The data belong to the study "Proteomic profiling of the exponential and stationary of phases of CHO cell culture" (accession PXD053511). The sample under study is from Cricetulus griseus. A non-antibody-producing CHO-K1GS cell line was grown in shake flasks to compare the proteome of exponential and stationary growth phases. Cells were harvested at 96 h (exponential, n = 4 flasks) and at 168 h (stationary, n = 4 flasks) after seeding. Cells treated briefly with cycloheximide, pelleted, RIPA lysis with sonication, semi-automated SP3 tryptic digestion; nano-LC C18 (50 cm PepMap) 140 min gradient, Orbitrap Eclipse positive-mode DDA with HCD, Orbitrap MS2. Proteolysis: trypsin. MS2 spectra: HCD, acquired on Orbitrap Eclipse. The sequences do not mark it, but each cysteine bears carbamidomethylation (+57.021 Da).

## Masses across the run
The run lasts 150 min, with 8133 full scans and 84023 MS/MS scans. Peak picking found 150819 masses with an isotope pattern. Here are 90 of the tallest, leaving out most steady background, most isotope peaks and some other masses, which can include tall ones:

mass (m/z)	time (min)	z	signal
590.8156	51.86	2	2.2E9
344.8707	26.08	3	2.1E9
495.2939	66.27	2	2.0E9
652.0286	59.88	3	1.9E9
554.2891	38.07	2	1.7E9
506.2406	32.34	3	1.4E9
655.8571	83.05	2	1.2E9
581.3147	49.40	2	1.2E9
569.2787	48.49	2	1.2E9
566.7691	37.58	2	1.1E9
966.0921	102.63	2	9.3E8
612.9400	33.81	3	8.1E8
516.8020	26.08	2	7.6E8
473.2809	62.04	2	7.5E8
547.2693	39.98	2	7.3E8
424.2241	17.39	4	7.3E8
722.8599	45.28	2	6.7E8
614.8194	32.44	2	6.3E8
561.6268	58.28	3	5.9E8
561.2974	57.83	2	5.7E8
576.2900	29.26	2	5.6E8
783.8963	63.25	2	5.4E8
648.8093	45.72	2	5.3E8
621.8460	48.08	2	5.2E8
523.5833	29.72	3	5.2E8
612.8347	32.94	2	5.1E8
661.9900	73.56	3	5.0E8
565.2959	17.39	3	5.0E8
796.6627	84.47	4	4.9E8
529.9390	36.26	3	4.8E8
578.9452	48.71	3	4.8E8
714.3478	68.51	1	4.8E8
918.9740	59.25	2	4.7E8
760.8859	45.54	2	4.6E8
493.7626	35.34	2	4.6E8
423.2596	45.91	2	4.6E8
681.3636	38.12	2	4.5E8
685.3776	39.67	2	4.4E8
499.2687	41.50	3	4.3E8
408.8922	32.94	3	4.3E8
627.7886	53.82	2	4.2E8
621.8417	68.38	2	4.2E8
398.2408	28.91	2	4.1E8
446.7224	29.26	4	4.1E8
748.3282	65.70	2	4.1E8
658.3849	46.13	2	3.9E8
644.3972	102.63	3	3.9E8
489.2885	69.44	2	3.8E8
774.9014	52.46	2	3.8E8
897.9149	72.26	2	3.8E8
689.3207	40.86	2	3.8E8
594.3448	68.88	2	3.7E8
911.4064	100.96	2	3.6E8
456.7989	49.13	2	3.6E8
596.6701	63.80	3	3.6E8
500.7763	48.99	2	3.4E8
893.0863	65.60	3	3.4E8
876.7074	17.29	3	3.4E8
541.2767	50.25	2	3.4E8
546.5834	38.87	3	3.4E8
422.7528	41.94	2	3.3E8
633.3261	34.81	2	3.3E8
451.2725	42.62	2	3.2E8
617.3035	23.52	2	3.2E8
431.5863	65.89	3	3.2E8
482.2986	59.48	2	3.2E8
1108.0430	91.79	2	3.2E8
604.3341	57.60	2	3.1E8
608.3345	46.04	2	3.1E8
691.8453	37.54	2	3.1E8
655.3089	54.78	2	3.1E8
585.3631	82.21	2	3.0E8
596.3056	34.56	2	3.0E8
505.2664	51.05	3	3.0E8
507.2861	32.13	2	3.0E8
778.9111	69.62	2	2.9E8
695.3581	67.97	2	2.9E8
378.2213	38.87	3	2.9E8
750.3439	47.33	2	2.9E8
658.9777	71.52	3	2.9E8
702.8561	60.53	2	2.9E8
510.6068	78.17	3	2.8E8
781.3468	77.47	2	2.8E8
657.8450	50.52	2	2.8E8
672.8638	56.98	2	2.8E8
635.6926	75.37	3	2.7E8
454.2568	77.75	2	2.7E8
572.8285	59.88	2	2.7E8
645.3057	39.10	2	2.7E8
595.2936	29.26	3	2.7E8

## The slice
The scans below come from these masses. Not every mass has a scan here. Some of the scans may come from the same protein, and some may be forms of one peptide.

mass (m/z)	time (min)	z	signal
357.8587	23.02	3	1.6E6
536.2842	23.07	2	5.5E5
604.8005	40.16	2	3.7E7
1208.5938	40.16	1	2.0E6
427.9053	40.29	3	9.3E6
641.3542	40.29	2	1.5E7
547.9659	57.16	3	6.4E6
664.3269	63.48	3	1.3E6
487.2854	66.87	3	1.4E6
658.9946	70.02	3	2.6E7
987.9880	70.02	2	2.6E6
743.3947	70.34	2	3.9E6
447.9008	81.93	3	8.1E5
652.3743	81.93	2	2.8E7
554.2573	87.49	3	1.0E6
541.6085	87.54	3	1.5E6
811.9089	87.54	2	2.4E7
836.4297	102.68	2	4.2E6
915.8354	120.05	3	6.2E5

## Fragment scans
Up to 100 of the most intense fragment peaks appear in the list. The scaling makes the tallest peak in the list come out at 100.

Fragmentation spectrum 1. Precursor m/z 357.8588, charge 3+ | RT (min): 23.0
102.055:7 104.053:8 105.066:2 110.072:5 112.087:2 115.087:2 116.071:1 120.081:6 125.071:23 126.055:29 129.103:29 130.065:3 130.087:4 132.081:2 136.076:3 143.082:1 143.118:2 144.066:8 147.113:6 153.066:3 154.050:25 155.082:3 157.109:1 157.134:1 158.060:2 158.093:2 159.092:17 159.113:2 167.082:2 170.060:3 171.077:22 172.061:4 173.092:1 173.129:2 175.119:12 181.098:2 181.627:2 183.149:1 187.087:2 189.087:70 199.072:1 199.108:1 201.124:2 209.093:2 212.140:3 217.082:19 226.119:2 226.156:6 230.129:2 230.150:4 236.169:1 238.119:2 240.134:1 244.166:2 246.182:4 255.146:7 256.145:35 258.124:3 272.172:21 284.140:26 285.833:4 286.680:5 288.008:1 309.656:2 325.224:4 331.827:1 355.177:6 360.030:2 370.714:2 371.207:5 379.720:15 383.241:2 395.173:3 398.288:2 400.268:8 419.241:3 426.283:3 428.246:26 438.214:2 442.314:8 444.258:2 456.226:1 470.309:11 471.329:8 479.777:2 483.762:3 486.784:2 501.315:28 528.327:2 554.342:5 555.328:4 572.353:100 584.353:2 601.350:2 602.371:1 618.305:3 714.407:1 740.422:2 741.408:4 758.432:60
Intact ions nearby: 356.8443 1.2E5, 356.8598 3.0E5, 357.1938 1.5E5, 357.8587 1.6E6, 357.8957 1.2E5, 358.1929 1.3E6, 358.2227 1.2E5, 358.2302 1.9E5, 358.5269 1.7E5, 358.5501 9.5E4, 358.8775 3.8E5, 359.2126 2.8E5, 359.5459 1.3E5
Explained peaks: 102.055 [imm. E] | 112.087 [imm. R-NH3] | 155.082 [int(AT-H2O)] | 157.109 [y1-H2O] | 158.093 [y1-NH3] | 159.092 [imm. W] | 173.092 [int(AT)] | 175.119 [y1] | 189.087 [a2] | 199.072 [b2-H2O] | 212.140 [int(TK-H2O)] | 217.082 [b2] | 226.156 [int(KP)] | 230.129 [int(WA-CO)] | 230.150 [int(TK)] | 255.146 [y2-NH3] | 256.145 [int(PW-CO)] | 258.124 [int(WA)] | 272.172 [y2] | 284.140 [int(PW)] | 285.833 [y7^3] | 286.680 [y5^2] | 355.177 [int(PWA)] | 370.714 [y6-H2O^2] | 371.207 [y6-NH3^2] | 379.720 [y6^2] | 383.241 [y3-NH3] | 400.268 [y3] | 419.241 [y7-H2O^2] | 428.246 [y7^2] | 456.226 [int(PWAT)] | 483.762 [y8-H2O^2] | 501.315 [y4] | 554.342 [y5-H2O] | 555.328 [y5-NH3] | 572.353 [y5] | 740.422 [y6-H2O] | 741.408 [y6-NH3] | 758.432 [y6]
Assignment: SEPWATKPR, probability 99%
Protein: Squalene monooxygenase (Sqle, A0A8C2LVW3)

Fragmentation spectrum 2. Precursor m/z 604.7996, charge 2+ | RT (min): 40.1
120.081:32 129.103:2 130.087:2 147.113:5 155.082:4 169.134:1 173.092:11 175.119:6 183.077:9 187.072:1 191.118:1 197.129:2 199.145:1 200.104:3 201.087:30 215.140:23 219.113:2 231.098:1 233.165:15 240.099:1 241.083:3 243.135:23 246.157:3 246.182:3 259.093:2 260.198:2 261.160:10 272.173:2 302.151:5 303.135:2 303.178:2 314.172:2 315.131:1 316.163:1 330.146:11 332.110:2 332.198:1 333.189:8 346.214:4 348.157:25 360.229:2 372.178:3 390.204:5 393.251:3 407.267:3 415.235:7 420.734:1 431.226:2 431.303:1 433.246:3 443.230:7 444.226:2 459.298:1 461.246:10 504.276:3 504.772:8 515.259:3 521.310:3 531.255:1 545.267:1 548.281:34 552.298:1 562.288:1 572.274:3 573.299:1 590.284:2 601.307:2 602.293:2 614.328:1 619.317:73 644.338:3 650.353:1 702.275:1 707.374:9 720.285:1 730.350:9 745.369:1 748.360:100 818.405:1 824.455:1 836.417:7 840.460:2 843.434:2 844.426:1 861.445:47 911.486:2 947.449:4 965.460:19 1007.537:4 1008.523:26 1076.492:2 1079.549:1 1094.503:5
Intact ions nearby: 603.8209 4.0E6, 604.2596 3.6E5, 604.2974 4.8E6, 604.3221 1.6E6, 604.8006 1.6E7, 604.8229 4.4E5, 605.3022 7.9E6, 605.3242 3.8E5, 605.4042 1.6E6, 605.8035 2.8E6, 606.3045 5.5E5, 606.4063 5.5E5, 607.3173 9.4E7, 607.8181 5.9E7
Explained peaks: 120.081 [imm. F] | 173.092 [a2] | 175.119 [y1] | 183.077 [b2-H2O] | 191.118 [int(AF-CO)] | 201.087 [b2] | 215.140 [int(LE-CO)] | 219.113 [int(AF)] | 233.165 [int(FL-CO)] | 243.135 [int(LE)] | 246.157 [y2] | 261.160 [int(FL)] | 314.172 [int(LEA)] | 316.163 [y3-NH3] | 330.146 [b3-H2O] | 332.198 [int(AFL)] | 333.189 [y3] | 348.157 [b3] | 390.204 [int(FLE)] | 431.226 [y8^2] | 433.246 [a4] | 443.230 [b4-H2O] | 444.226 [y4-NH3] | 461.246 [b4] | 531.255 [y5-NH3] | 548.281 [y5] | 562.288 [a5] | 572.274 [b5-H2O] | 590.284 [b5] | 601.307 [y6-H2O] | 602.293 [y6-NH3] | 619.317 [y6] | 730.350 [b7-H2O] | 748.360 [b7] | 843.434 [y8-H2O] | 844.426 [y8-NH3] | 861.445 [y8] | 1008.523 [y9] | 1079.549 [y10]
Assignment: EAFLEASQSAR, probability 99%
Protein: Squalene monooxygenase (Sqle, A0A8C2LVW3)

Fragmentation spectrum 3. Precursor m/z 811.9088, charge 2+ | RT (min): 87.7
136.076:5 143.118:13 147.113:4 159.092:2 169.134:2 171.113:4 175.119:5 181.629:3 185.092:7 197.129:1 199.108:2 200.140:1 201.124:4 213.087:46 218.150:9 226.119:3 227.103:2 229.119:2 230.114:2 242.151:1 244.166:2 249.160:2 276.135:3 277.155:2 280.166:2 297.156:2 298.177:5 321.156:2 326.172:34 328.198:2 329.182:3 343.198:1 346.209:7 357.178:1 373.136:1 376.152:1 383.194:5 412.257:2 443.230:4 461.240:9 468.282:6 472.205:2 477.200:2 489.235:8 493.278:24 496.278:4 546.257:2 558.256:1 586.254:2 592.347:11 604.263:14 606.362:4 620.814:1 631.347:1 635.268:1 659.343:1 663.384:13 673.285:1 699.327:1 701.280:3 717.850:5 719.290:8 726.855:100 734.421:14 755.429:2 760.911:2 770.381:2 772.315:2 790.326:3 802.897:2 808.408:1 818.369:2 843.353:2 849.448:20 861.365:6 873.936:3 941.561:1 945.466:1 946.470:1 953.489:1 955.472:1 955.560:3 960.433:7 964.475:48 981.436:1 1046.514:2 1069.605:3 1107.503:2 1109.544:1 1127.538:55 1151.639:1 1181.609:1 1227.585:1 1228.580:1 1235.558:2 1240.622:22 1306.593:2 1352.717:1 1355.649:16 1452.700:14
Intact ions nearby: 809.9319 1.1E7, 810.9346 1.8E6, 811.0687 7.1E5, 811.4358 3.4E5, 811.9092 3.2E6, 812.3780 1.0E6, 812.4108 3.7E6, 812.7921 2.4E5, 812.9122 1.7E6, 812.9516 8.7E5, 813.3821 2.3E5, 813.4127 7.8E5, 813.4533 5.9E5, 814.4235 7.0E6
Explained peaks: 136.076 [imm. Y] | 143.118 [a2] | 147.113 [y1] | 171.113 [b2] | 185.092 [int(PD-CO)] | 200.140 [y2-H2O] | 201.124 [y2-NH3] | 213.087 [int(PD)] | 218.150 [y2] | 229.119 [int(DL)] | 242.151 [int(AAV)] | 249.160 [int(LY-CO)] | 276.135 [int(FQ)] | 277.155 [int(LY)] | 326.172 [int(IPD)] | 328.198 [y3-H2O] | 329.182 [y3-NH3] | 346.209 [y3] | 357.178 [int(DAAV)] | 373.136 [int(DDAA)] | 383.194 [b4] | 468.282 [a5] | 489.235 [int(PDLY)] | 493.278 [y4] | 496.278 [b5] | 592.347 [y5] | 604.263 [int(PDLYD)] | 620.814 [y11^2] | 631.347 [a6] | 659.343 [b6] | 663.384 [y6] | 717.850 [y13-H2O^2] | 719.290 [int(PDLYDD)] | 726.855 [y13^2] | 734.421 [y7] | 802.897 [prec-H2O^2] | 849.448 [y8] | 946.470 [y9-H2O] | 960.433 [b9] | 964.475 [y9] | 1127.538 [y10] | 1240.622 [y11] | 1355.649 [y12] | 1452.700 [y13]
Assignment: GIPDLYDDAAVFQAK, probability 99%
Protein: Squalene monooxygenase (Sqle, A0A8C2LVW3)

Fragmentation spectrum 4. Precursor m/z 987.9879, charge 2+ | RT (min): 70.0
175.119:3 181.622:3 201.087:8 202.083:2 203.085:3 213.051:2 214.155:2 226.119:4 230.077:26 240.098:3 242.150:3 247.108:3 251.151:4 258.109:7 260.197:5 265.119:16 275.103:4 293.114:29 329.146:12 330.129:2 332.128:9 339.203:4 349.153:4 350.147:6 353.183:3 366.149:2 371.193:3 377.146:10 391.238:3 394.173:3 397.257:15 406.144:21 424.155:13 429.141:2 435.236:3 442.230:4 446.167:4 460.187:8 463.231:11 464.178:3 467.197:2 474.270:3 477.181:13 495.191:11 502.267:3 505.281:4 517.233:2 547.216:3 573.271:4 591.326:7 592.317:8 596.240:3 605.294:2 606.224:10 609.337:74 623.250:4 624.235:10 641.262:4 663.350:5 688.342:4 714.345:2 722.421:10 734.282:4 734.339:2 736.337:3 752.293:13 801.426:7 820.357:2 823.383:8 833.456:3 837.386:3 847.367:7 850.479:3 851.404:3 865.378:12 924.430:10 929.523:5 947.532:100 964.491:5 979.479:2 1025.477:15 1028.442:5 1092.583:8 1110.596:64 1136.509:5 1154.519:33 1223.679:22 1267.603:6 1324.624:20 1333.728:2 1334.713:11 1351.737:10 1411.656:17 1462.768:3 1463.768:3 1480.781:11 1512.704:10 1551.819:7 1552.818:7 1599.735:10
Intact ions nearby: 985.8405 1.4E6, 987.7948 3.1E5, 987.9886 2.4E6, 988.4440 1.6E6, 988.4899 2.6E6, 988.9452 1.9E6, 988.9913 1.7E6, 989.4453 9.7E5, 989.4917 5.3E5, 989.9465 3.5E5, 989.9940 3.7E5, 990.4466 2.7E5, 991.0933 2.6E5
Explained peaks: 201.087 [int(AE)] | 203.085 [int(MA)] | 214.155 [int(QI-CO)] | 226.119 [int(PQ)] | 240.098 [int(EQ-H2O)] | 242.150 [int(QI)] | 251.151 [int(HL)] | 258.109 [int(EQ)] | 260.197 [y2] | 265.119 [a2] | 275.103 [b2-H2O] | 293.114 [b2] | 329.146 [int(AEQ)] | 332.128 [int(MAE)] | 339.203 [int(PQI)] | 350.147 [int(PDH)] | 353.183 [int(EQI-H2O)] | 366.149 [int(YMA)] | 371.193 [int(EQI)] | 397.257 [y3] | 406.144 [b3-H2O] | 424.155 [b3] | 442.230 [int(AEQI)] | 460.187 [int(MAEQ)] | 463.231 [int(IPDH)] | 467.197 [a4] | 474.270 [y8^2] | 477.181 [b4-H2O] | 495.191 [b4] | 502.267 [int(QIYP)] | 591.326 [y5-H2O] | 596.240 [a5] | 606.224 [b5-H2O] | 609.337 [y5] | 624.235 [b5] | 688.342 [int(PQIPDH)] | 722.421 [y6] | 734.282 [b6-H2O] | 752.293 [b6] | 833.456 [y7-NH3] | 837.386 [a7] | 847.367 [b7-H2O] | 850.479 [y7] | 865.378 [b7] | 929.523 [y8-H2O] | 947.532 [y8] | 979.479 [prec-NH3^2] | 1028.442 [b8] | 1092.583 [y9-H2O] | 1110.596 [y9] | 1223.679 [y10] | 1333.728 [y11-H2O] | 1334.713 [y11-NH3] | 1351.737 [y11] | 1462.768 [y12-H2O] | 1463.768 [y12-NH3] | 1480.781 [y12] | 1551.819 [y13] | 1552.818 [y13+i]
Assignment: EYMAEQIYPQIPDHLK, probability 99%
Protein: Squalene monooxygenase (Sqle, A0A8C2LVW3)

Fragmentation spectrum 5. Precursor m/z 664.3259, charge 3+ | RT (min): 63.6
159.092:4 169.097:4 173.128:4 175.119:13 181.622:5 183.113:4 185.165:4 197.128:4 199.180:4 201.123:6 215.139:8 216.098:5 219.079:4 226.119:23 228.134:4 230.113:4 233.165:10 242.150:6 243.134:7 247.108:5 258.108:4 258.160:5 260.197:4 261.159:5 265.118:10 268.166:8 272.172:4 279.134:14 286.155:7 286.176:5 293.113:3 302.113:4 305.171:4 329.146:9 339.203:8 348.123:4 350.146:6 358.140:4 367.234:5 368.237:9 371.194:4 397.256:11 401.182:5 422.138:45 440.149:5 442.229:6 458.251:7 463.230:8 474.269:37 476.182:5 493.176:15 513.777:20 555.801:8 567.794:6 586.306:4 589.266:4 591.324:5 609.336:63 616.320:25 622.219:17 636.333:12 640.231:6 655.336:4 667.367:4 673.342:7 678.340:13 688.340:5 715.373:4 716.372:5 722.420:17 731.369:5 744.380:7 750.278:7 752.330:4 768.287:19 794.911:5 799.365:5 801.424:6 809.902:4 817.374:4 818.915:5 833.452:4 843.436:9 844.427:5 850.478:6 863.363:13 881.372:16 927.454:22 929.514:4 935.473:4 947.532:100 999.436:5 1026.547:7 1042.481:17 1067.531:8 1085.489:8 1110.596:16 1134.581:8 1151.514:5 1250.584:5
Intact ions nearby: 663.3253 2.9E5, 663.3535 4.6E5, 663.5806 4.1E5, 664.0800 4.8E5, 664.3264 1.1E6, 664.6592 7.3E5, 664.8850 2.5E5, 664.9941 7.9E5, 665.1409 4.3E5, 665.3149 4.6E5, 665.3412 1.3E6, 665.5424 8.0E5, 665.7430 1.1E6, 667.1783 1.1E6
Relative to scan 4, the neutral mass is about 15.99 Da heavier. Recurring here: that scan's y2, y3, y5, y6, y7, y8, y8^2 and y9. Shifted by that mass: that scan's b3 to 440.149, b5 to 640.231, b6 to 768.287, b7 to 881.372.
Explained peaks: 219.079 [int(M[+15.9949]A)] | 226.119 [int(PQ)] | 230.113 [int(EQ-CO)] | 242.150 [int(QI)] | 258.108 [int(EQ)] | 260.197 [y2] | 265.118 [a2] | 293.113 [b2] | 305.171 [y5^2] | 329.146 [int(AEQ)] | 339.203 [int(PQI)] | 348.123 [int(M[+15.9949]AE)] | 350.146 [int(PDH)] | 371.194 [int(EQI)] | 397.256 [y3] | 422.138 [b3-H2O] | 440.149 [b3] | 442.229 [int(AEQI)] | 463.230 [int(IPDH)] | 474.269 [y8^2] | 476.182 [int(M[+15.9949]AEQ)] | 493.176 [b4-H2O] | 555.801 [y9^2] | 591.324 [y5-H2O] | 609.336 [y5] | 622.219 [b5-H2O] | 640.231 [b5] | 667.367 [y11-H2O^2] | 688.340 [int(PQIPDH)] | 722.420 [y6] | 750.278 [b6-H2O] | 768.287 [b6] | 817.374 [b7-CH4SO] | 833.452 [y7-NH3] | 850.478 [y7] | 863.363 [b7-H2O] | 881.372 [b7] | 929.514 [y8-H2O] | 947.532 [y8] | 1110.596 [y9]
Assignment: EYM[+15.9949]AEQIYPQIPDHLK, probability 99%
Protein: Squalene monooxygenase (Sqle, A0A8C2LVW3)
Looks chimeric with: VDDPEGVHRPGPVPPSPPLKVDYEASQWPR/5 at m/z 665.14, with 175.119 [y1] | 272.172 [y2] | 458.251 [y3] | 586.306 [y4] | 673.342 [y5] | 744.380 [y6] | 1151.514 [y9] | 1250.584 [y10]

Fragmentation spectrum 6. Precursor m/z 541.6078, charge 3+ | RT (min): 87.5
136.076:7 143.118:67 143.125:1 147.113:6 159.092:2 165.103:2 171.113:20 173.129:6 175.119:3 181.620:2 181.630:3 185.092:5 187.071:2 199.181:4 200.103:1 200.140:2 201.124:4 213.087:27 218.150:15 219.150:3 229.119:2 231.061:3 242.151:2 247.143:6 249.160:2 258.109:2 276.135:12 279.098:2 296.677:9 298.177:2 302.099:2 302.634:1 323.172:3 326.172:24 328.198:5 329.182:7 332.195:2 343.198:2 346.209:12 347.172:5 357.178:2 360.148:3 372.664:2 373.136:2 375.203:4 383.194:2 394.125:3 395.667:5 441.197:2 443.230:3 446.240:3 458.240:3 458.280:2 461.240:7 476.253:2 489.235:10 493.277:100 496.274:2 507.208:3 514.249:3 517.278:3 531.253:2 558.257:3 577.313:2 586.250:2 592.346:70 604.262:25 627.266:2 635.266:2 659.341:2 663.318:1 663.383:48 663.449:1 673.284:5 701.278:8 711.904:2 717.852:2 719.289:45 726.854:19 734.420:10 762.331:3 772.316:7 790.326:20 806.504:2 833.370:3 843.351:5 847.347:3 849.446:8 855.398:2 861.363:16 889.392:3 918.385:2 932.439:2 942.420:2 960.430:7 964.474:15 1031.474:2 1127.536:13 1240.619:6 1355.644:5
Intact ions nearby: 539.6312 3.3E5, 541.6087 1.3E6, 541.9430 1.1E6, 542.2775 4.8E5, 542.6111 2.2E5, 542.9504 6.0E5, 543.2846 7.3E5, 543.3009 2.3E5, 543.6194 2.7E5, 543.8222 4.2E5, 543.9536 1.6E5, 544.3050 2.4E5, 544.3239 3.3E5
The same neutral mass as scan 3, at another charge and at about the same time. Recurring here: scan 3's y6, y7, y8, y9, y10, y11, y12 and y13^2.
Explained peaks: 136.076 [imm. Y] | 143.118 [a2] | 147.113 [y1] | 171.113 [b2] | 185.092 [int(PD-CO)] | 187.071 [int(DA)] | 200.103 [int(QA)] | 200.140 [y2-H2O] | 201.124 [y2-NH3] | 213.087 [int(PD)] | 218.150 [y2] | 229.119 [int(DL)] | 231.061 [int(DD)] | 242.151 [int(AAV)] | 247.143 [y4^2] | 258.109 [int(DAA)] | 276.135 [int(FQ)] | 279.098 [int(YD)] | 296.677 [y5^2] | 302.099 [int(DDA)] | 326.172 [int(IPD)] | 328.198 [y3-H2O] | 329.182 [y3-NH3] | 332.195 [y6^2] | 346.209 [y3] | 347.172 [int(FQA)] | 357.178 [int(DAAV)] | 373.136 [int(DDAA)] | 375.203 [int(VFQ)] | 383.194 [b4] | 394.125 [int(YDD)] | 446.240 [int(AVFQ)] | 476.253 [y4-NH3] | 489.235 [int(PDLY)] | 493.277 [y4] | 496.274 [b5] | 507.208 [int(DLYD)] | 592.346 [y5] | 604.262 [int(PDLYD)] | 659.341 [b6] | 663.383 [y6] | 717.852 [y13-H2O^2] | 719.289 [int(PDLYDD)] | 726.854 [y13^2] | 734.420 [y7] | 849.446 [y8] | 889.392 [b8] | 932.439 [a9] | 942.420 [b9-H2O] | 960.430 [b9] | 964.474 [y9] | 1031.474 [b10] | 1127.536 [y10] | 1240.619 [y11] | 1355.644 [y12]
Assignment: GIPDLYDDAAVFQAK, probability 99%
Protein: Squalene monooxygenase (Sqle, A0A8C2LVW3)

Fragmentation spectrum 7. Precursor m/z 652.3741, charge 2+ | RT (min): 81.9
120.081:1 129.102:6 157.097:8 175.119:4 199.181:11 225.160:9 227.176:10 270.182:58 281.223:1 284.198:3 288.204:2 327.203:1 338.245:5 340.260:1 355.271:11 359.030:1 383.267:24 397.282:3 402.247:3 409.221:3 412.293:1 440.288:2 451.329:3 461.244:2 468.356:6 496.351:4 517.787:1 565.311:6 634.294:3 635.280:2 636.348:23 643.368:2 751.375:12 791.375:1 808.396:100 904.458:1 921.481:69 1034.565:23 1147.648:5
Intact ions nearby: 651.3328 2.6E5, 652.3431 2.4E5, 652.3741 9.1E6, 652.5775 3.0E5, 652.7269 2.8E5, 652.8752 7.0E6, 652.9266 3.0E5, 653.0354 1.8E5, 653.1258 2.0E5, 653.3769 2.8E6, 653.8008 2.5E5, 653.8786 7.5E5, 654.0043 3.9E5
Explained peaks: 129.102 [a2] | 157.097 [b2] | 175.119 [y1] | 199.181 [int(LL-CO)] | 227.176 [int(LL)] | 270.182 [b3] | 284.198 [int(LLG)] | 288.204 [y2] | 340.260 [int(LLL)] | 355.271 [a4] | 383.267 [b4] | 397.282 [int(LLLG)] | 402.247 [y3] | 461.244 [y8^2] | 468.356 [a5] | 496.351 [b5] | 517.787 [y9^2] | 565.311 [y4] | 636.348 [y5] | 643.368 [prec-H2O^2] | 751.375 [y6] | 791.375 [y7-NH3] | 808.396 [y7] | 904.458 [y8-NH3] | 921.481 [y8] | 1034.565 [y9] | 1147.648 [y10]
Assignment: GVLLLGDAYNLR, probability 99%
Protein: Squalene monooxygenase (Sqle, A0A8C2LVW3)

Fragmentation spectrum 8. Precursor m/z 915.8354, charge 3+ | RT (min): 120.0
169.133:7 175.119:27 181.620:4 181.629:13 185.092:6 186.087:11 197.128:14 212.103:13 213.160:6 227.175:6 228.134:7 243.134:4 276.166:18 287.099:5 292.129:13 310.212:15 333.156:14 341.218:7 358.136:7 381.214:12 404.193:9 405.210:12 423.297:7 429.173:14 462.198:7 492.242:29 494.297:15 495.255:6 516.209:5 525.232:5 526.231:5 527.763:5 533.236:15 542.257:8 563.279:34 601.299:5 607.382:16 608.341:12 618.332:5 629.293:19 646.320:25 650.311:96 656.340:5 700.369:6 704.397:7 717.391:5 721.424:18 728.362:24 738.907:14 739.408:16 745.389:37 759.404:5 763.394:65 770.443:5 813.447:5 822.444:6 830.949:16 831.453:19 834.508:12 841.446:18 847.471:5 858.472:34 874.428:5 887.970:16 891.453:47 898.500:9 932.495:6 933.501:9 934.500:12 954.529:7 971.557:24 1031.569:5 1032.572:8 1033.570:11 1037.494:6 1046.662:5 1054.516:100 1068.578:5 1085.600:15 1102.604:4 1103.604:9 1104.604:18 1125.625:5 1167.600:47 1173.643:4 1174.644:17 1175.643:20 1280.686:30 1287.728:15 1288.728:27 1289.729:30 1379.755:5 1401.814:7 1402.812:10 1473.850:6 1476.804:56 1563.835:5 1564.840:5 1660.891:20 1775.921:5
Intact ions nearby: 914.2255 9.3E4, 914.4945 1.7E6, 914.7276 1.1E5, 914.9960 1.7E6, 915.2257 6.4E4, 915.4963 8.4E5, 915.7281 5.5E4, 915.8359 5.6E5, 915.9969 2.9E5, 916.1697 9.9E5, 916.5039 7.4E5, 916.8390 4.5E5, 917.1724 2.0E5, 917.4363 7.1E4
Explained peaks: 169.133 [int(PV-CO)] | 175.119 [y1] | 185.092 [int(PS)] | 186.087 [b2] | 197.128 [int(PV)] | 212.103 [int(NP)] | 213.160 [int(LV)] | 227.175 [int(LL)] | 228.134 [int(LN)] | 243.134 [int(EL)] | 276.166 [y2] | 292.129 [int(YQ)] | 310.212 [int(PVL)] | 333.156 [b3] | 341.218 [int(LLN)] | 381.214 [int(PSPV)] | 404.193 [b4] | 405.210 [y3] | 423.297 [int(PVLI)] | 462.198 [int(NFAE)] | 492.242 [y4] | 494.297 [int(PSPVL)] | 516.209 [b5-NH3] | 527.763 [y9^2] | 533.236 [b5] | 563.279 [y5] | 607.382 [int(PSPVLI)] | 629.293 [b6-NH3] | 646.320 [b6] | 650.311 [y6] | 717.391 [a7] | 728.362 [b7-NH3] | 738.907 [y13^2] | 739.408 [y13^2+i] | 745.389 [b7] | 763.394 [y7] | 830.949 [y15^2] | 831.453 [y15^2+i] | 841.446 [b8-NH3] | 858.472 [b8] | 874.428 [y8-NH3] | 887.970 [y16^2] | 891.453 [y8] | 954.529 [b9-NH3] | 971.557 [b9] | 1037.494 [y9-NH3] | 1054.516 [y9] | 1068.578 [b10-NH3] | 1085.600 [b10] | 1167.600 [y10] | 1280.686 [y11] | 1379.755 [y12] | 1476.804 [y13] | 1563.835 [y14] | 1564.840 [y14+i] | 1660.891 [y15]
Assignment: ANFAELVLLNPSPVLIYQISASETR, probability 99%
Protein: Squalene monooxygenase (Sqle, A0A8C2LVW3)
Looks chimeric with: NDGAAILAAVSNIAQMIR/2 at m/z 914.49, with 287.099 [b3] | 358.136 [b4] | 429.173 [b5] | 542.257 [b6] | 932.495 [y8] | 1031.569 [y9] | 1102.604 [y10] | 1173.643 [y11]

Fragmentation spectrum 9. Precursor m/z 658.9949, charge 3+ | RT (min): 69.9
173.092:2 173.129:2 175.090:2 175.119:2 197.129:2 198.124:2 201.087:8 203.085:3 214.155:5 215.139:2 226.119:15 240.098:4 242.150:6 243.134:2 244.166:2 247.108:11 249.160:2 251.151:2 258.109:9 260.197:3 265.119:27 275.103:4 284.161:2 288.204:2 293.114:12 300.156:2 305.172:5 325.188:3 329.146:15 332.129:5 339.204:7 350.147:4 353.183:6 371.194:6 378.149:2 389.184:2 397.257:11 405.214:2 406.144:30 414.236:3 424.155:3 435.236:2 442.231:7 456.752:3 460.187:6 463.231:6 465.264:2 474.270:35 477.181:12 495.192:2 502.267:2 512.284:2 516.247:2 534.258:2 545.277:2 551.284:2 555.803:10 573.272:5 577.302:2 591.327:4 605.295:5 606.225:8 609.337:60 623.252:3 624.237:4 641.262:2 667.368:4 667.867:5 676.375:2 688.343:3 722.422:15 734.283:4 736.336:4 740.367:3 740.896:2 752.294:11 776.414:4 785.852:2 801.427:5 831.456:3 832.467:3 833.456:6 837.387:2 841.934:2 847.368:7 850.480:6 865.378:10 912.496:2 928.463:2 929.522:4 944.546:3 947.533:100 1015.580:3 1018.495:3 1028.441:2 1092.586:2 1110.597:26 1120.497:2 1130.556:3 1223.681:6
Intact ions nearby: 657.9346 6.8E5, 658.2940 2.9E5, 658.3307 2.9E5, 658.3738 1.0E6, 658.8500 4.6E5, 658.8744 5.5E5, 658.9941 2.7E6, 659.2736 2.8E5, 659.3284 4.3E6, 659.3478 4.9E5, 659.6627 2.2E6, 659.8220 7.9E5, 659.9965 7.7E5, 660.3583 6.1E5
Same neutral mass as scan 4, at another charge and at about the same time. Shared peaks include scan 4's y3, y5, y6, y7, y8, y8^2, y9 and y10.
Explained peaks: 173.092 [int(AE-CO)] | 175.090 [int(MA-CO)] | 198.124 [int(PQ-CO)] | 201.087 [int(AE)] | 203.085 [int(MA)] | 214.155 [int(QI-CO)] | 226.119 [int(PQ)] | 240.098 [int(EQ-H2O)] | 242.150 [int(QI)] | 251.151 [int(HL)] | 258.109 [int(EQ)] | 260.197 [y2] | 265.119 [a2] | 275.103 [b2-H2O] | 293.114 [b2] | 305.172 [y5^2] | 329.146 [int(AEQ)] | 332.129 [int(MAE)] | 339.204 [int(PQI)] | 350.147 [int(PDH)] | 353.183 [int(EQI-H2O)] | 371.194 [int(EQI)] | 389.184 [int(YPQ)] | 397.257 [y3] | 405.214 [int(QIY)] | 406.144 [b3-H2O] | 424.155 [b3] | 442.231 [int(AEQI)] | 460.187 [int(MAEQ)] | 463.231 [int(IPDH)] | 465.264 [y8-H2O^2] | 474.270 [y8^2] | 477.181 [b4-H2O] | 495.192 [b4] | 502.267 [int(QIYP)] | 512.284 [y4] | 534.258 [int(EQIY)] | 551.284 [int(PQIPD)] | 555.803 [y9^2] | 591.327 [y5-H2O] | 606.225 [b5-H2O] | 609.337 [y5] | 624.237 [b5] | 667.368 [y11-H2O^2] | 667.867 [y11-NH3^2] | 676.375 [y11^2] | 688.343 [int(PQIPDH)] | 722.422 [y6] | 734.283 [b6-H2O] | 740.896 [y12^2] | 752.294 [b6] | 776.414 [y13^2] | 832.467 [y7-H2O] | 833.456 [y7-NH3] | 837.387 [a7] | 841.934 [y14^2] | 847.368 [b7-H2O] | 850.480 [y7] | 865.378 [b7] | 929.522 [y8-H2O] | 947.533 [y8] | 1028.441 [b8] | 1092.586 [y9-H2O] | 1110.597 [y9] | 1223.681 [y10]
Assignment: EYMAEQIYPQIPDHLK, probability 99%
Protein: Squalene monooxygenase (Sqle, A0A8C2LVW3)

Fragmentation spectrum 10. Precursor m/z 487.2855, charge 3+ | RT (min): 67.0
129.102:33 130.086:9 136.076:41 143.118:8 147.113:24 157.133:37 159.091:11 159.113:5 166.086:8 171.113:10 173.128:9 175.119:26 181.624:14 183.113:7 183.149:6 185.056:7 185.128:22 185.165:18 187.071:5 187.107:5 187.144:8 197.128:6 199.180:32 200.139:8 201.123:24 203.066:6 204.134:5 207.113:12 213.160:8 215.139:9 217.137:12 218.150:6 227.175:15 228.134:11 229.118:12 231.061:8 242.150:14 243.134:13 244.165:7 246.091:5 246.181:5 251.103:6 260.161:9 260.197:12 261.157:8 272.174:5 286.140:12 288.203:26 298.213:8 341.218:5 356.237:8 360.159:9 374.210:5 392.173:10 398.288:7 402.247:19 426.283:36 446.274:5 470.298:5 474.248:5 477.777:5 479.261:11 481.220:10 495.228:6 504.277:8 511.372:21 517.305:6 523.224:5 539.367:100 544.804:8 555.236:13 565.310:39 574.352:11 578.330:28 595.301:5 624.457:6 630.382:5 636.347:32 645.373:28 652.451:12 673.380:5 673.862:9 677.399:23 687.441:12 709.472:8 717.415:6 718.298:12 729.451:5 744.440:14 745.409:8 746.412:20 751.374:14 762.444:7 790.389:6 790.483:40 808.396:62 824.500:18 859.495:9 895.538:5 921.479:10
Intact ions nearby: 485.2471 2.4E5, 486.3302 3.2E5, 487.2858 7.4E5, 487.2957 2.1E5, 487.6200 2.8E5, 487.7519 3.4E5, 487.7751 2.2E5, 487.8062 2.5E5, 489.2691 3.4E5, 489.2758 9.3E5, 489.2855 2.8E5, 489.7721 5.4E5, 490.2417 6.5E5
Relative to scan 7, this peptide measures about 156.10 Da heavier. The peaks in common include scan 7's y1, y2, y3, y4, y5, y6, y7 and y8. Moved by the same mass: scan 7's b3 to 426.283 (b4 here), b4 to 539.367 (b5 here), b5 to 652.451 (b6 here).
Explained peaks: 136.076 [imm. Y] | 175.119 [y1] | 286.140 [int(LGD)] | 288.203 [y2] | 398.288 [a4] | 402.247 [y3] | 426.283 [b4] | 511.372 [a5] | 539.367 [b5] | 565.310 [y4] | 624.457 [a6] | 636.347 [y5] | 652.451 [b6] | 709.472 [b7] | 751.374 [y6] | 790.389 [y7-H2O] | 808.396 [y7] | 824.500 [b8] | 895.538 [b9] | 921.479 [y8]
Assignment: RGVLLLGDAYNLR, probability 99%
Protein: Squalene monooxygenase (Sqle, A0A8C2LVW3)
Looks chimeric with: AILVVFANK/2 at m/z 487.81, with 147.113 [y1] | 185.128 [b2] | 261.157 [y2] | 298.213 [b3] | 479.261 [y4] | 578.330 [y5] | 677.399 [y6] | 790.483 [y7]

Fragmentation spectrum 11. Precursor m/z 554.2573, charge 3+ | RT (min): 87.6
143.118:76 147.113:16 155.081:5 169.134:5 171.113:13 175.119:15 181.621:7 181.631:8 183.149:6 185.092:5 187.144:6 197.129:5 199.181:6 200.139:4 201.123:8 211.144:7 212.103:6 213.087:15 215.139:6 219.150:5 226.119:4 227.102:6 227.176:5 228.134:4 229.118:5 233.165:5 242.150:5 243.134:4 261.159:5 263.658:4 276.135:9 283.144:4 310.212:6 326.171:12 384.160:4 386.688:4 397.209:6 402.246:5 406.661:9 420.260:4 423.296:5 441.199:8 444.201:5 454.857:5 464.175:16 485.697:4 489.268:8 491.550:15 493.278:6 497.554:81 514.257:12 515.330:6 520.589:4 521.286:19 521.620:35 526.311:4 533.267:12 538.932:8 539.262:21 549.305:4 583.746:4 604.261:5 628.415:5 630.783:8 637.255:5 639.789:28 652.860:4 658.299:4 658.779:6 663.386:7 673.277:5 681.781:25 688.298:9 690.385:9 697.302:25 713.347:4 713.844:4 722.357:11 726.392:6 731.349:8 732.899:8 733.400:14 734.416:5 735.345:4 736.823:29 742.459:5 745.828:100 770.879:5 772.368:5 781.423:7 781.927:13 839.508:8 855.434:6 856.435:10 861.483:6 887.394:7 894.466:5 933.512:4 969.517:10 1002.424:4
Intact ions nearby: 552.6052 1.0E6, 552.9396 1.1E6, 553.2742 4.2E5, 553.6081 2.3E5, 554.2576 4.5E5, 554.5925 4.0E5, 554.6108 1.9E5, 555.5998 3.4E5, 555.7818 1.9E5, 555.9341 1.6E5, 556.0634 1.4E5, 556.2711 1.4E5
Against scan 3, this peptide measures about 37.95 Da heavier. Shared peaks include that scan's b2, y1, y4, y6 and y7. Moved by the same mass, divided by the ion's charge: that scan's y8 to 887.394, y9 to 1002.424, y11^2 to 639.789, y13^2 to 745.828.
Explained peaks: 143.118 [a2] | 147.113 [y1] | 171.113 [b2] | 200.139 [y2-H2O] | 201.123 [y2-NH3] | 242.150 [int(AAV)] | 326.171 [int(IPD)] | 444.201 [y8^2] | 493.278 [y4] | 497.554 [y13^3] | 604.261 [int(PDLYD)] | 630.783 [y11-H2O^2] | 639.789 [y11^2] | 663.386 [y6] | 688.298 [y12-H2O^2] | 697.302 [y12^2] | 734.416 [y7] | 736.823 [y13-H2O^2] | 745.828 [y13^2] | 887.394 [y8] | 1002.424 [y9]
Assignment: GIPDLYDDAAVFQAK with a calcium ion in place of two protons (+37.947 Da) (unlocalised), probability 90%
Protein: Squalene monooxygenase (Sqle, A0A8C2LVW3)

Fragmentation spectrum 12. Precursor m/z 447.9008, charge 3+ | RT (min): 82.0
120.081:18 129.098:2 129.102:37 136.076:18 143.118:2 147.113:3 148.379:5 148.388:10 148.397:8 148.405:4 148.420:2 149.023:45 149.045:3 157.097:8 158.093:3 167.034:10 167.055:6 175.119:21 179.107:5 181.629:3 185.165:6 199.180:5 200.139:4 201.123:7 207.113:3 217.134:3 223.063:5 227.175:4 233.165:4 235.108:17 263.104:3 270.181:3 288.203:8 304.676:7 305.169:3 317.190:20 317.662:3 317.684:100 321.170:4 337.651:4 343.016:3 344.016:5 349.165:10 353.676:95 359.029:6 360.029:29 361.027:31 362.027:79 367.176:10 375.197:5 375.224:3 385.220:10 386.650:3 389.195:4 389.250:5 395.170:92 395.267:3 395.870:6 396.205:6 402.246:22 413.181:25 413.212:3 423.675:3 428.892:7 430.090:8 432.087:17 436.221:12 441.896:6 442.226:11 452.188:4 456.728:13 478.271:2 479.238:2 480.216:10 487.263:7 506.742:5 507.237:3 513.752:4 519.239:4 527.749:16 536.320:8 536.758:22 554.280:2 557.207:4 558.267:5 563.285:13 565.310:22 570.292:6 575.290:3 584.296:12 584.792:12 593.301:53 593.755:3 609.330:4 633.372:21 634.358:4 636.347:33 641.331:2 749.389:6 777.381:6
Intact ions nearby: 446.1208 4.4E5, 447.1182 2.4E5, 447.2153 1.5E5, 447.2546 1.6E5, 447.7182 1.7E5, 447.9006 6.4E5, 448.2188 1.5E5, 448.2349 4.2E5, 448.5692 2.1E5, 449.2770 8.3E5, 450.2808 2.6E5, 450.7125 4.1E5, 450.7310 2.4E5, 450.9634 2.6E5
Relative to scan 7, the neutral mass is about 37.95 Da heavier. Recurring here: scan 7's b2, b3, y1, y2, y3, y4 and y5. Shifted by that mass, divided by the ion's charge: scan 7's y8^2 to 480.216, y9^2 to 536.758.
Explained peaks: 129.102 [a2] | 136.076 [imm. Y] | 157.097 [b2] | 158.093 [y1-NH3] | 175.119 [y1] | 270.181 [b3] | 288.203 [y2] | 385.220 [y3-NH3] | 386.650 [y6-NH3^2] | 395.870 [y10^3] | 396.205 [y10^3+i] | 402.246 [y3] | 423.675 [y7^2] | 428.892 [y11^3] | 441.896 [prec-H2O^3] | 442.226 [prec-NH3^3] | 480.216 [y8^2] | 527.749 [y9-H2O^2] | 536.758 [y9^2] | 565.310 [y4] | 584.296 [y10-H2O^2] | 584.792 [y10-NH3^2] | 593.301 [y10^2] | 636.347 [y5] | 749.389 [a8] | 777.381 [b8]
Assignment: GVLLLGDAYNLR with a calcium ion in place of two protons (+37.947 Da); the site is not settled, probability 90%
Protein: Squalene monooxygenase (Sqle, A0A8C2LVW3)

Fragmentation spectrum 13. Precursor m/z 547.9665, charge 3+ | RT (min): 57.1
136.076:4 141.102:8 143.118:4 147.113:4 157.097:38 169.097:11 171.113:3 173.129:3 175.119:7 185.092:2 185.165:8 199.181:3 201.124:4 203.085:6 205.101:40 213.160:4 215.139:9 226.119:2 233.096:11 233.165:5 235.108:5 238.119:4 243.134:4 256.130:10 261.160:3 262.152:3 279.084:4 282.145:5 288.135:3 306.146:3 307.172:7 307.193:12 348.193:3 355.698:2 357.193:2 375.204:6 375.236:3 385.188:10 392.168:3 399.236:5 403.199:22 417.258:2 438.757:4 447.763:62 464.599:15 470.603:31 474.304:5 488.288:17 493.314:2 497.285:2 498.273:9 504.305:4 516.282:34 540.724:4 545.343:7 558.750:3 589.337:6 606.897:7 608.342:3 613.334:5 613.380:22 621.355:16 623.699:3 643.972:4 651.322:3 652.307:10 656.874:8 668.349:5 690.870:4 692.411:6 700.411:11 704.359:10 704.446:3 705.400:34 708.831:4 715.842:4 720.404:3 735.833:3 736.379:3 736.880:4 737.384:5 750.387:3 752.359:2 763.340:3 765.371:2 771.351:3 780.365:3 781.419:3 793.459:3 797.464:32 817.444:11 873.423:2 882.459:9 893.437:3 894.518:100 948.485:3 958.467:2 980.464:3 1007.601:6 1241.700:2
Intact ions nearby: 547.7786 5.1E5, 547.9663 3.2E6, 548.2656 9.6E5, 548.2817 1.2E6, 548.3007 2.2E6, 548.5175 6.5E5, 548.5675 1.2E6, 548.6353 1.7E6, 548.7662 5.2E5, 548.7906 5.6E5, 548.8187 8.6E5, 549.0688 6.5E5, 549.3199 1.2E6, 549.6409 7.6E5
Explained peaks: 141.102 [int(PA-CO)] | 157.097 [int(PS-CO)] | 169.097 [int(PA)] | 175.119 [y1] | 185.092 [int(PS)] | 205.101 [a2] | 233.096 [b2] | 233.165 [int(FL-CO)] | 235.108 [int(SF)] | 238.119 [int(PAS-H2O)] | 256.130 [int(PAS)] | 261.160 [int(FL)] | 282.145 [int(PPS)] | 288.135 [int(ASF-H2O)] | 306.146 [int(ASF)] | 307.193 [y5^2] | 348.193 [int(SFL)] | 399.236 [y7^2] | 403.199 [int(PASF)] | 417.258 [y3] | 438.757 [y8-H2O^2] | 447.763 [y8^2] | 470.603 [y13^3] | 504.305 [y9^2] | 516.282 [int(PASFL)] | 613.334 [int(PASFLP)] | 613.380 [y5] | 621.355 [y11^2] | 656.874 [y12^2] | 700.411 [y6] | 705.400 [y13^2] | 797.464 [y7] | 894.518 [y8] | 1007.601 [y9] | 1241.700 [y11]
Assignment: TMPASFLPPSPVNKR, probability 99%
Protein: Squalene monooxygenase (Sqle, A0A8C2LVW3)
Looks chimeric with: GDETFAVLSR/2 at m/z 547.78, with 262.152 [y2] | 375.236 [y3] | 474.304 [y4] | 545.343 [y5] | 692.411 [y6] | 793.459 [y7]

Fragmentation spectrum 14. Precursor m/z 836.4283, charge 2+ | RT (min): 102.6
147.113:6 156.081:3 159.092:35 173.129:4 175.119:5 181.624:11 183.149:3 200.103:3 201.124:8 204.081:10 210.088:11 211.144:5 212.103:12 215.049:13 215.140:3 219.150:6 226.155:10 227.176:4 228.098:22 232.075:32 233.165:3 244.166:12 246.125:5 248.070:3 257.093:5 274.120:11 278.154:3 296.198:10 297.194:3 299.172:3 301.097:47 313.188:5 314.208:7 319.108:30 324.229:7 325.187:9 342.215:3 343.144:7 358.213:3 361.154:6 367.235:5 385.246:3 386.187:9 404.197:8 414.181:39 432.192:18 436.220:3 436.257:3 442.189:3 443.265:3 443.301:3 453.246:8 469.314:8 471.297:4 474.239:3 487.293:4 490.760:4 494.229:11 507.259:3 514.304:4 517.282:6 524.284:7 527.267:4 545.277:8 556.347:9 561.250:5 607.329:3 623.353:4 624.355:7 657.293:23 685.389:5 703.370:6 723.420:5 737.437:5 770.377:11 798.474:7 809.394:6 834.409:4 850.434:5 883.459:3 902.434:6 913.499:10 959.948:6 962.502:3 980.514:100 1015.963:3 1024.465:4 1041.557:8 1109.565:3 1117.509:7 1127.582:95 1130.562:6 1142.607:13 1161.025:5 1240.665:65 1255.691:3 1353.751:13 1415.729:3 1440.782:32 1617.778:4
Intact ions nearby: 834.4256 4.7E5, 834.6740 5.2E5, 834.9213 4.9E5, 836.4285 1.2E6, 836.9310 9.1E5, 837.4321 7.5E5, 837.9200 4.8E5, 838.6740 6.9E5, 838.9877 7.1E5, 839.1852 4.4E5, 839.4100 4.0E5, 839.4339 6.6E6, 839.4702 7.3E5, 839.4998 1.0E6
Explained peaks: 147.113 [y1] | 173.129 [int(SI-CO)] | 183.149 [int(PL-CO)] | 201.124 [int(SI)] | 204.081 [a2] | 211.144 [int(PL)] | 227.176 [int(II)] | 232.075 [b2] | 248.070 [int(CS)] | 278.154 [y2] | 296.198 [int(SII-H2O)] | 301.097 [b3-H2O] | 314.208 [int(SII)] | 319.108 [b3] | 324.229 [int(PLI)] | 343.144 [int(CSI-H2O)] | 358.213 [int(IFP)] | 361.154 [int(CSI)] | 404.197 [a4] | 414.181 [b4-H2O] | 432.192 [b4] | 471.297 [int(IIFP)] | 474.239 [int(CSII)] | 487.293 [int(PLIY)] | 490.760 [y8^2] | 494.229 [y4] | 517.282 [a5] | 527.267 [b5-H2O] | 545.277 [b5] | 657.293 [y5] | 703.370 [int(PLIYSE)] | 770.377 [y6] | 883.459 [y7] | 962.502 [y8-H2O] | 980.514 [y8] | 1109.565 [y9-H2O] | 1127.582 [y9] | 1240.665 [y10] | 1353.751 [y11] | 1440.782 [y12]
Assignment: ACSIIFPLIYSEMK, probability 99%
Protein: Squalene monooxygenase (Sqle, A0A8C2LVW3)
Looks chimeric with: WSWEDWSDCLTQDLESPKPK/3 at m/z 836.38, with 244.166 [y2] | 274.120 [b2] | 469.314 [y4] | 556.347 [y5] | 685.389 [y6] | 798.474 [y7] | 913.499 [y8] | 1041.557 [y9] | 1142.607 [y10] | 1255.691 [y11] | 1415.729 [y12] | 1617.778 [y14]

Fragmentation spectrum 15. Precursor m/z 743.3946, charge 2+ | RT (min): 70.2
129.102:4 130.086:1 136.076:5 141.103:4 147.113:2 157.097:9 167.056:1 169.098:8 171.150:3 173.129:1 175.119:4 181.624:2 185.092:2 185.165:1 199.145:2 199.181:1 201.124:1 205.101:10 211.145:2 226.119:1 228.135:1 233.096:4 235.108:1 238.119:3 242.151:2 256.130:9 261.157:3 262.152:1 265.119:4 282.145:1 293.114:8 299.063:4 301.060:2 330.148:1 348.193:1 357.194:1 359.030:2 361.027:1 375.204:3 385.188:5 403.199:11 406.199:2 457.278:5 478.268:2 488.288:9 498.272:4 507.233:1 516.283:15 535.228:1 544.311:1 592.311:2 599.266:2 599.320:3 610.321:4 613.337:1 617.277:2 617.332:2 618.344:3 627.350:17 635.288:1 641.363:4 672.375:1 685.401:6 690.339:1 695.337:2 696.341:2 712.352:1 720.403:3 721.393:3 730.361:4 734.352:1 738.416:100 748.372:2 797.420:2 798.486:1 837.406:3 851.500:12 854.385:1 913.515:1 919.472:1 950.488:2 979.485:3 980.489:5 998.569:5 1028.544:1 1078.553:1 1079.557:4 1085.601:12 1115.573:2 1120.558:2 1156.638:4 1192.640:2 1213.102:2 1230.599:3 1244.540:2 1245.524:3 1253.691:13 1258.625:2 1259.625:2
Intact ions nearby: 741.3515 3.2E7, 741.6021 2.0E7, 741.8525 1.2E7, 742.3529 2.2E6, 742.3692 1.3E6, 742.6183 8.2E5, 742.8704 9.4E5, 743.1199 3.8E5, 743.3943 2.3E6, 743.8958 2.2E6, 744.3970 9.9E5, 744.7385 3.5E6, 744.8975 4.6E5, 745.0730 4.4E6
Against scan 13, this peptide measures about 156.10 Da lighter. Shared peaks include that scan's b2. Shifted by that mass: that scan's y3 to 261.157 (y2 here), y5 to 457.278 (y4 here), y6 to 544.311 (y5 here), y7 to 641.363 (y6 here), y8 to 738.416 (y7 here).
Explained peaks: 129.102 [y1-H2O] | 130.086 [y1-NH3] | 141.103 [int(PA-CO)] | 147.113 [y1] | 157.097 [int(PS-CO)] | 169.098 [int(PA)] | 185.092 [int(PS)] | 205.101 [a2] | 211.145 [int(LP)] | 233.096 [b2] | 235.108 [int(SF)] | 238.119 [int(PAS-H2O)] | 256.130 [int(PAS)] | 261.157 [y2] | 282.145 [int(PPS)] | 330.148 [b3] | 348.193 [int(SFL)] | 403.199 [int(PASF)] | 457.278 [y4] | 478.268 [int(PPSPV)] | 516.283 [int(PASFL)] | 544.311 [y5] | 592.311 [int(PPSPVN)] | 613.337 [int(PASFLP)] | 617.277 [b6-H2O] | 618.344 [y12-H2O^2] | 627.350 [y12^2] | 635.288 [b6] | 641.363 [y6] | 720.403 [y7-H2O] | 721.393 [y7-NH3] | 730.361 [b7-H2O] | 738.416 [y7] | 748.372 [b7] | 851.500 [y8] | 998.569 [y9] | 1085.601 [y10] | 1156.638 [y11] | 1253.691 [y12]
Assignment: TMPASFLPPSPVNK, probability 99%
Protein: Squalene monooxygenase (Sqle, A0A8C2LVW3)
Looks chimeric with: YEIVGNLGEGTFGK/2 at m/z 742.38, with 293.114 [b2] | 406.199 [b3] | 695.337 [y7] | 979.485 [y10] | 1078.553 [y11]

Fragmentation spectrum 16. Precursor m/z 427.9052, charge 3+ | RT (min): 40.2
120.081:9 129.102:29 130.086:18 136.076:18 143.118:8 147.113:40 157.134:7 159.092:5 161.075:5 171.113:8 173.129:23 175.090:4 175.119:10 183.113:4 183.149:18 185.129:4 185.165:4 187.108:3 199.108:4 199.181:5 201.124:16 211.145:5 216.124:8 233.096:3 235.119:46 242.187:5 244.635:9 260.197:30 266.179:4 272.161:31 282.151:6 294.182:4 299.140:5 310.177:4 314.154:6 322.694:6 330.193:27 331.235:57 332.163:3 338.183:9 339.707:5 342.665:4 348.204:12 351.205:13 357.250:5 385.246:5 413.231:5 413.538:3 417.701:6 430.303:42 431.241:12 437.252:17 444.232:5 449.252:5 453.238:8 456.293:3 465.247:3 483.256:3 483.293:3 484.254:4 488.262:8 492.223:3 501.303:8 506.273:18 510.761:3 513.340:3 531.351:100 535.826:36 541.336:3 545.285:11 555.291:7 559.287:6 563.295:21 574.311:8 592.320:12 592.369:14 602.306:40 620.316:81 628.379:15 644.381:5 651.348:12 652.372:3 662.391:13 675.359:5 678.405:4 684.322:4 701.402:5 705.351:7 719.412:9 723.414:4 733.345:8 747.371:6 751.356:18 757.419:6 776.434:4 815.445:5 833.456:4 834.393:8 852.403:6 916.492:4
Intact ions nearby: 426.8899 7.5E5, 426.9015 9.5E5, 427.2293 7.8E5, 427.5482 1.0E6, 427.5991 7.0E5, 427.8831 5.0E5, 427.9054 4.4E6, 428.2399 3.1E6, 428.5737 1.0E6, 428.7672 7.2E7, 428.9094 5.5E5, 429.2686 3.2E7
Explained peaks: 129.102 [y1-H2O] | 130.086 [y1-NH3] | 143.118 [int(VA-CO)] | 147.113 [y1] | 157.134 [int(AL-CO)] | 171.113 [int(VA)] | 173.129 [int(TV-CO)] | 183.113 [int(TV-H2O)] | 183.149 [int(PL-CO)] | 185.129 [int(AL)] | 201.124 [int(TV)] | 211.145 [int(PL)] | 216.124 [b4-H2O^2] | 233.096 [int(MT)] | 235.119 [b2] | 242.187 [y2-H2O] | 244.635 [b5-H2O^2] | 260.197 [y2] | 266.179 [y5^2] | 272.161 [int(LTG)] | 282.151 [b6^2] | 314.154 [int(MTV-H2O)] | 322.694 [y6-H2O^2] | 330.193 [b3-H2O] | 331.235 [y3] | 332.163 [int(MTV)] | 348.204 [b3] | 351.205 [y7-H2O^2] | 385.246 [int(TVAL)] | 417.701 [b9-H2O^2] | 430.303 [y4] | 431.241 [b4-H2O] | 449.252 [b4] | 483.256 [int(PLTGGG)] | 488.262 [b5-H2O] | 506.273 [b5] | 513.340 [y5-H2O] | 531.351 [y5] | 545.285 [b6-H2O] | 563.295 [b6] | 592.320 [a7] | 602.306 [b7-H2O] | 620.316 [b7] | 644.381 [y6-H2O] | 662.391 [y6] | 701.402 [y7-H2O] | 719.412 [y7] | 733.345 [b8-H2O] | 751.356 [b8] | 776.434 [y8] | 815.445 [y9-H2O] | 833.456 [y9] | 834.393 [b9-H2O] | 852.403 [b9] | 916.492 [y10-H2O]
Assignment: HPLTGGGMTVALK, probability 99%
Protein: Squalene monooxygenase (Sqle, A0A8C2LVW3)

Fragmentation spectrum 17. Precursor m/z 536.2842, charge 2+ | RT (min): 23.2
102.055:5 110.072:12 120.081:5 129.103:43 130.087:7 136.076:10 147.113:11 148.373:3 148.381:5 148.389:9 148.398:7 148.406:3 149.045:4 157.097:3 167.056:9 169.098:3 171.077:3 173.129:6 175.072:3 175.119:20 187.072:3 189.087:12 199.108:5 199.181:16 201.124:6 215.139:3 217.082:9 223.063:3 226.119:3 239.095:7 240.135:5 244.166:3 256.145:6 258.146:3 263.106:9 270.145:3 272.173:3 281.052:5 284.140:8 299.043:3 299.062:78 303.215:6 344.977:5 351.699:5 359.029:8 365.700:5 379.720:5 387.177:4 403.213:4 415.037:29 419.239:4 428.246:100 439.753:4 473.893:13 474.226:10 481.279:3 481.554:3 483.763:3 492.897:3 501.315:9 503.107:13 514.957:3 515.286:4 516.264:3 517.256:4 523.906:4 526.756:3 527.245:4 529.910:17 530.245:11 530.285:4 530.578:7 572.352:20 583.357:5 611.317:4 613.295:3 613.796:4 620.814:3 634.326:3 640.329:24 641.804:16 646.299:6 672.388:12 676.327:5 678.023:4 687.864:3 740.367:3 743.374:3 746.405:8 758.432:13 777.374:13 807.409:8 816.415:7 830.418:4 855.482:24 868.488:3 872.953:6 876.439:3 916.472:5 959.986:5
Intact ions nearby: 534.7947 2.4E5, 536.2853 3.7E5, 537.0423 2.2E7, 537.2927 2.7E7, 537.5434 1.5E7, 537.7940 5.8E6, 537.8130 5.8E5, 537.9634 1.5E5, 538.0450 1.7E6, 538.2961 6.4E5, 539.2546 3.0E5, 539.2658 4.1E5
Same neutral mass as scan 1, at another charge and at about the same time. Shared peaks include scan 1's b2, y1, y2, y4, y5, y6, y6^2 and y7^2.
Explained peaks: 102.055 [imm. E] | 175.119 [y1] | 189.087 [a2] | 217.082 [b2] | 272.173 [y2] | 379.720 [y6^2] | 419.239 [y7-H2O^2] | 428.246 [y7^2] | 483.763 [y8-H2O^2] | 501.315 [y4] | 572.352 [y5] | 758.432 [y6] | 855.482 [y7]
Assignment: SEPWATKPR, probability 99%
Protein: Squalene monooxygenase (Sqle, A0A8C2LVW3)

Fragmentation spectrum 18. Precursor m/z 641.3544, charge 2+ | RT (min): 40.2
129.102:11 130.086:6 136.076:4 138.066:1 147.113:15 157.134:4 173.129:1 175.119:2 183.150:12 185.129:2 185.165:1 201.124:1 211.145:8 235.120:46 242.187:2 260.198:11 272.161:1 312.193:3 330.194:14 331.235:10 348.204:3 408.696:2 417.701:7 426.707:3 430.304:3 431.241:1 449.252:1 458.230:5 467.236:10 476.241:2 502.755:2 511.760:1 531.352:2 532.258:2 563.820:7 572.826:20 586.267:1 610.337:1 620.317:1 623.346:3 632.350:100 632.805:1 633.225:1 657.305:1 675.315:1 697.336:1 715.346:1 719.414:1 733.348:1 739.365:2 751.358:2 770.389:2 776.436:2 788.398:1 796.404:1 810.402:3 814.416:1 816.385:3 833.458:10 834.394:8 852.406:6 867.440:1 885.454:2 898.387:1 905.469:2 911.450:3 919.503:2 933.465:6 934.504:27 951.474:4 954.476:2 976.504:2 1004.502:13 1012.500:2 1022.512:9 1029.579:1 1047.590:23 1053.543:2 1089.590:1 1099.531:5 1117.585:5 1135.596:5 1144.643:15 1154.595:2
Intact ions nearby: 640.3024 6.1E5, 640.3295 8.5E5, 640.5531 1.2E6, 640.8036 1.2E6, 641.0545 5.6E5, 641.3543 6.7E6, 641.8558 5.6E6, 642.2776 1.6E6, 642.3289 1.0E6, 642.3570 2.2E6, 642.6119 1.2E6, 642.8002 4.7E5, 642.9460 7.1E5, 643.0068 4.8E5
Same neutral mass as scan 16, in a different charge state and at about the same time. Recurring here: that scan's y1, y2, y3, y4, y5, y7, y8 and y9.
Explained peaks: 129.102 [y1-H2O] | 130.086 [y1-NH3] | 147.113 [y1] | 157.134 [int(AL-CO)] | 173.129 [int(TV-CO)] | 183.150 [int(PL-CO)] | 185.129 [int(AL)] | 201.124 [int(TV)] | 211.145 [int(PL)] | 235.120 [b2] | 242.187 [y2-H2O] | 260.198 [y2] | 272.161 [int(LTG)] | 312.193 [int(PLT)] | 330.194 [b3-H2O] | 331.235 [y3] | 348.204 [b3] | 417.701 [b9-H2O^2] | 426.707 [b9^2] | 430.304 [y4] | 431.241 [b4-H2O] | 449.252 [b4] | 467.236 [b10-H2O^2] | 476.241 [b10^2] | 502.755 [b11-H2O^2] | 511.760 [b11^2] | 531.352 [y5] | 563.820 [y12-H2O^2] | 572.826 [y12^2] | 620.317 [b7] | 632.350 [prec-H2O^2] | 719.414 [y7] | 733.348 [b8-H2O] | 751.358 [b8] | 776.436 [y8] | 833.458 [y9] | 834.394 [b9-H2O] | 852.406 [b9] | 933.465 [b10-H2O] | 934.504 [y10] | 951.474 [b10] | 1004.502 [b11-H2O] | 1022.512 [b11] | 1029.579 [y11-H2O] | 1047.590 [y11] | 1117.585 [b12-H2O] | 1135.596 [b12] | 1144.643 [y12]
Assignment: HPLTGGGMTVALK, probability 99%
Protein: Squalene monooxygenase (Sqle, A0A8C2LVW3)

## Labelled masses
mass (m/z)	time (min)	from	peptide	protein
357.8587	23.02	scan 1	SEPWATKPR	Sqle
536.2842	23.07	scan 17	SEPWATKPR	Sqle
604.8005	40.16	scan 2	EAFLEASQSAR	Sqle
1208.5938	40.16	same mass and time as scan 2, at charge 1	EAFLEASQSAR	Sqle
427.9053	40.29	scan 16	HPLTGGGMTVALK	Sqle
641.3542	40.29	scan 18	HPLTGGGMTVALK	Sqle
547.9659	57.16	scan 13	TMPASFLPPSPVNKR	Sqle
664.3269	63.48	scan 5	EYM[+15.9949]AEQIYPQIPDHLK	Sqle
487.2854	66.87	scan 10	RGVLLLGDAYNLR	Sqle
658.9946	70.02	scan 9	EYMAEQIYPQIPDHLK	Sqle
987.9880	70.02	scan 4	EYMAEQIYPQIPDHLK	Sqle
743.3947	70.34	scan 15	TMPASFLPPSPVNK	Sqle
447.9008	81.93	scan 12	GVLLLGDAYNLR with a calcium ion in place of two protons (+37.947 Da) (unlocalised)	Sqle
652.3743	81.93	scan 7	GVLLLGDAYNLR	Sqle
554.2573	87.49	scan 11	GIPDLYDDAAVFQAK with a calcium ion in place of two protons (+37.947 Da) (unlocalised)	Sqle
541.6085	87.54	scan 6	GIPDLYDDAAVFQAK	Sqle
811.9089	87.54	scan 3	GIPDLYDDAAVFQAK	Sqle
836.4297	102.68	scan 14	ACSIIFPLIYSEMK	Sqle
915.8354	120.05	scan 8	ANFAELVLLNPSPVLIYQISASETR	Sqle

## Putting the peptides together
- Scans 1, 2, 3, 4, 5, 6, 7, 8, 9, 10, 11, 12, 13, 14, 15, 16, 17 and 18: 11 peptides of Squalene monooxygenase (Sqle, A0A8C2LVW3). These scans cover residues 321-345, 360-386, 389-428, 439-453, 539-547 and 559-572 of its 576 residues.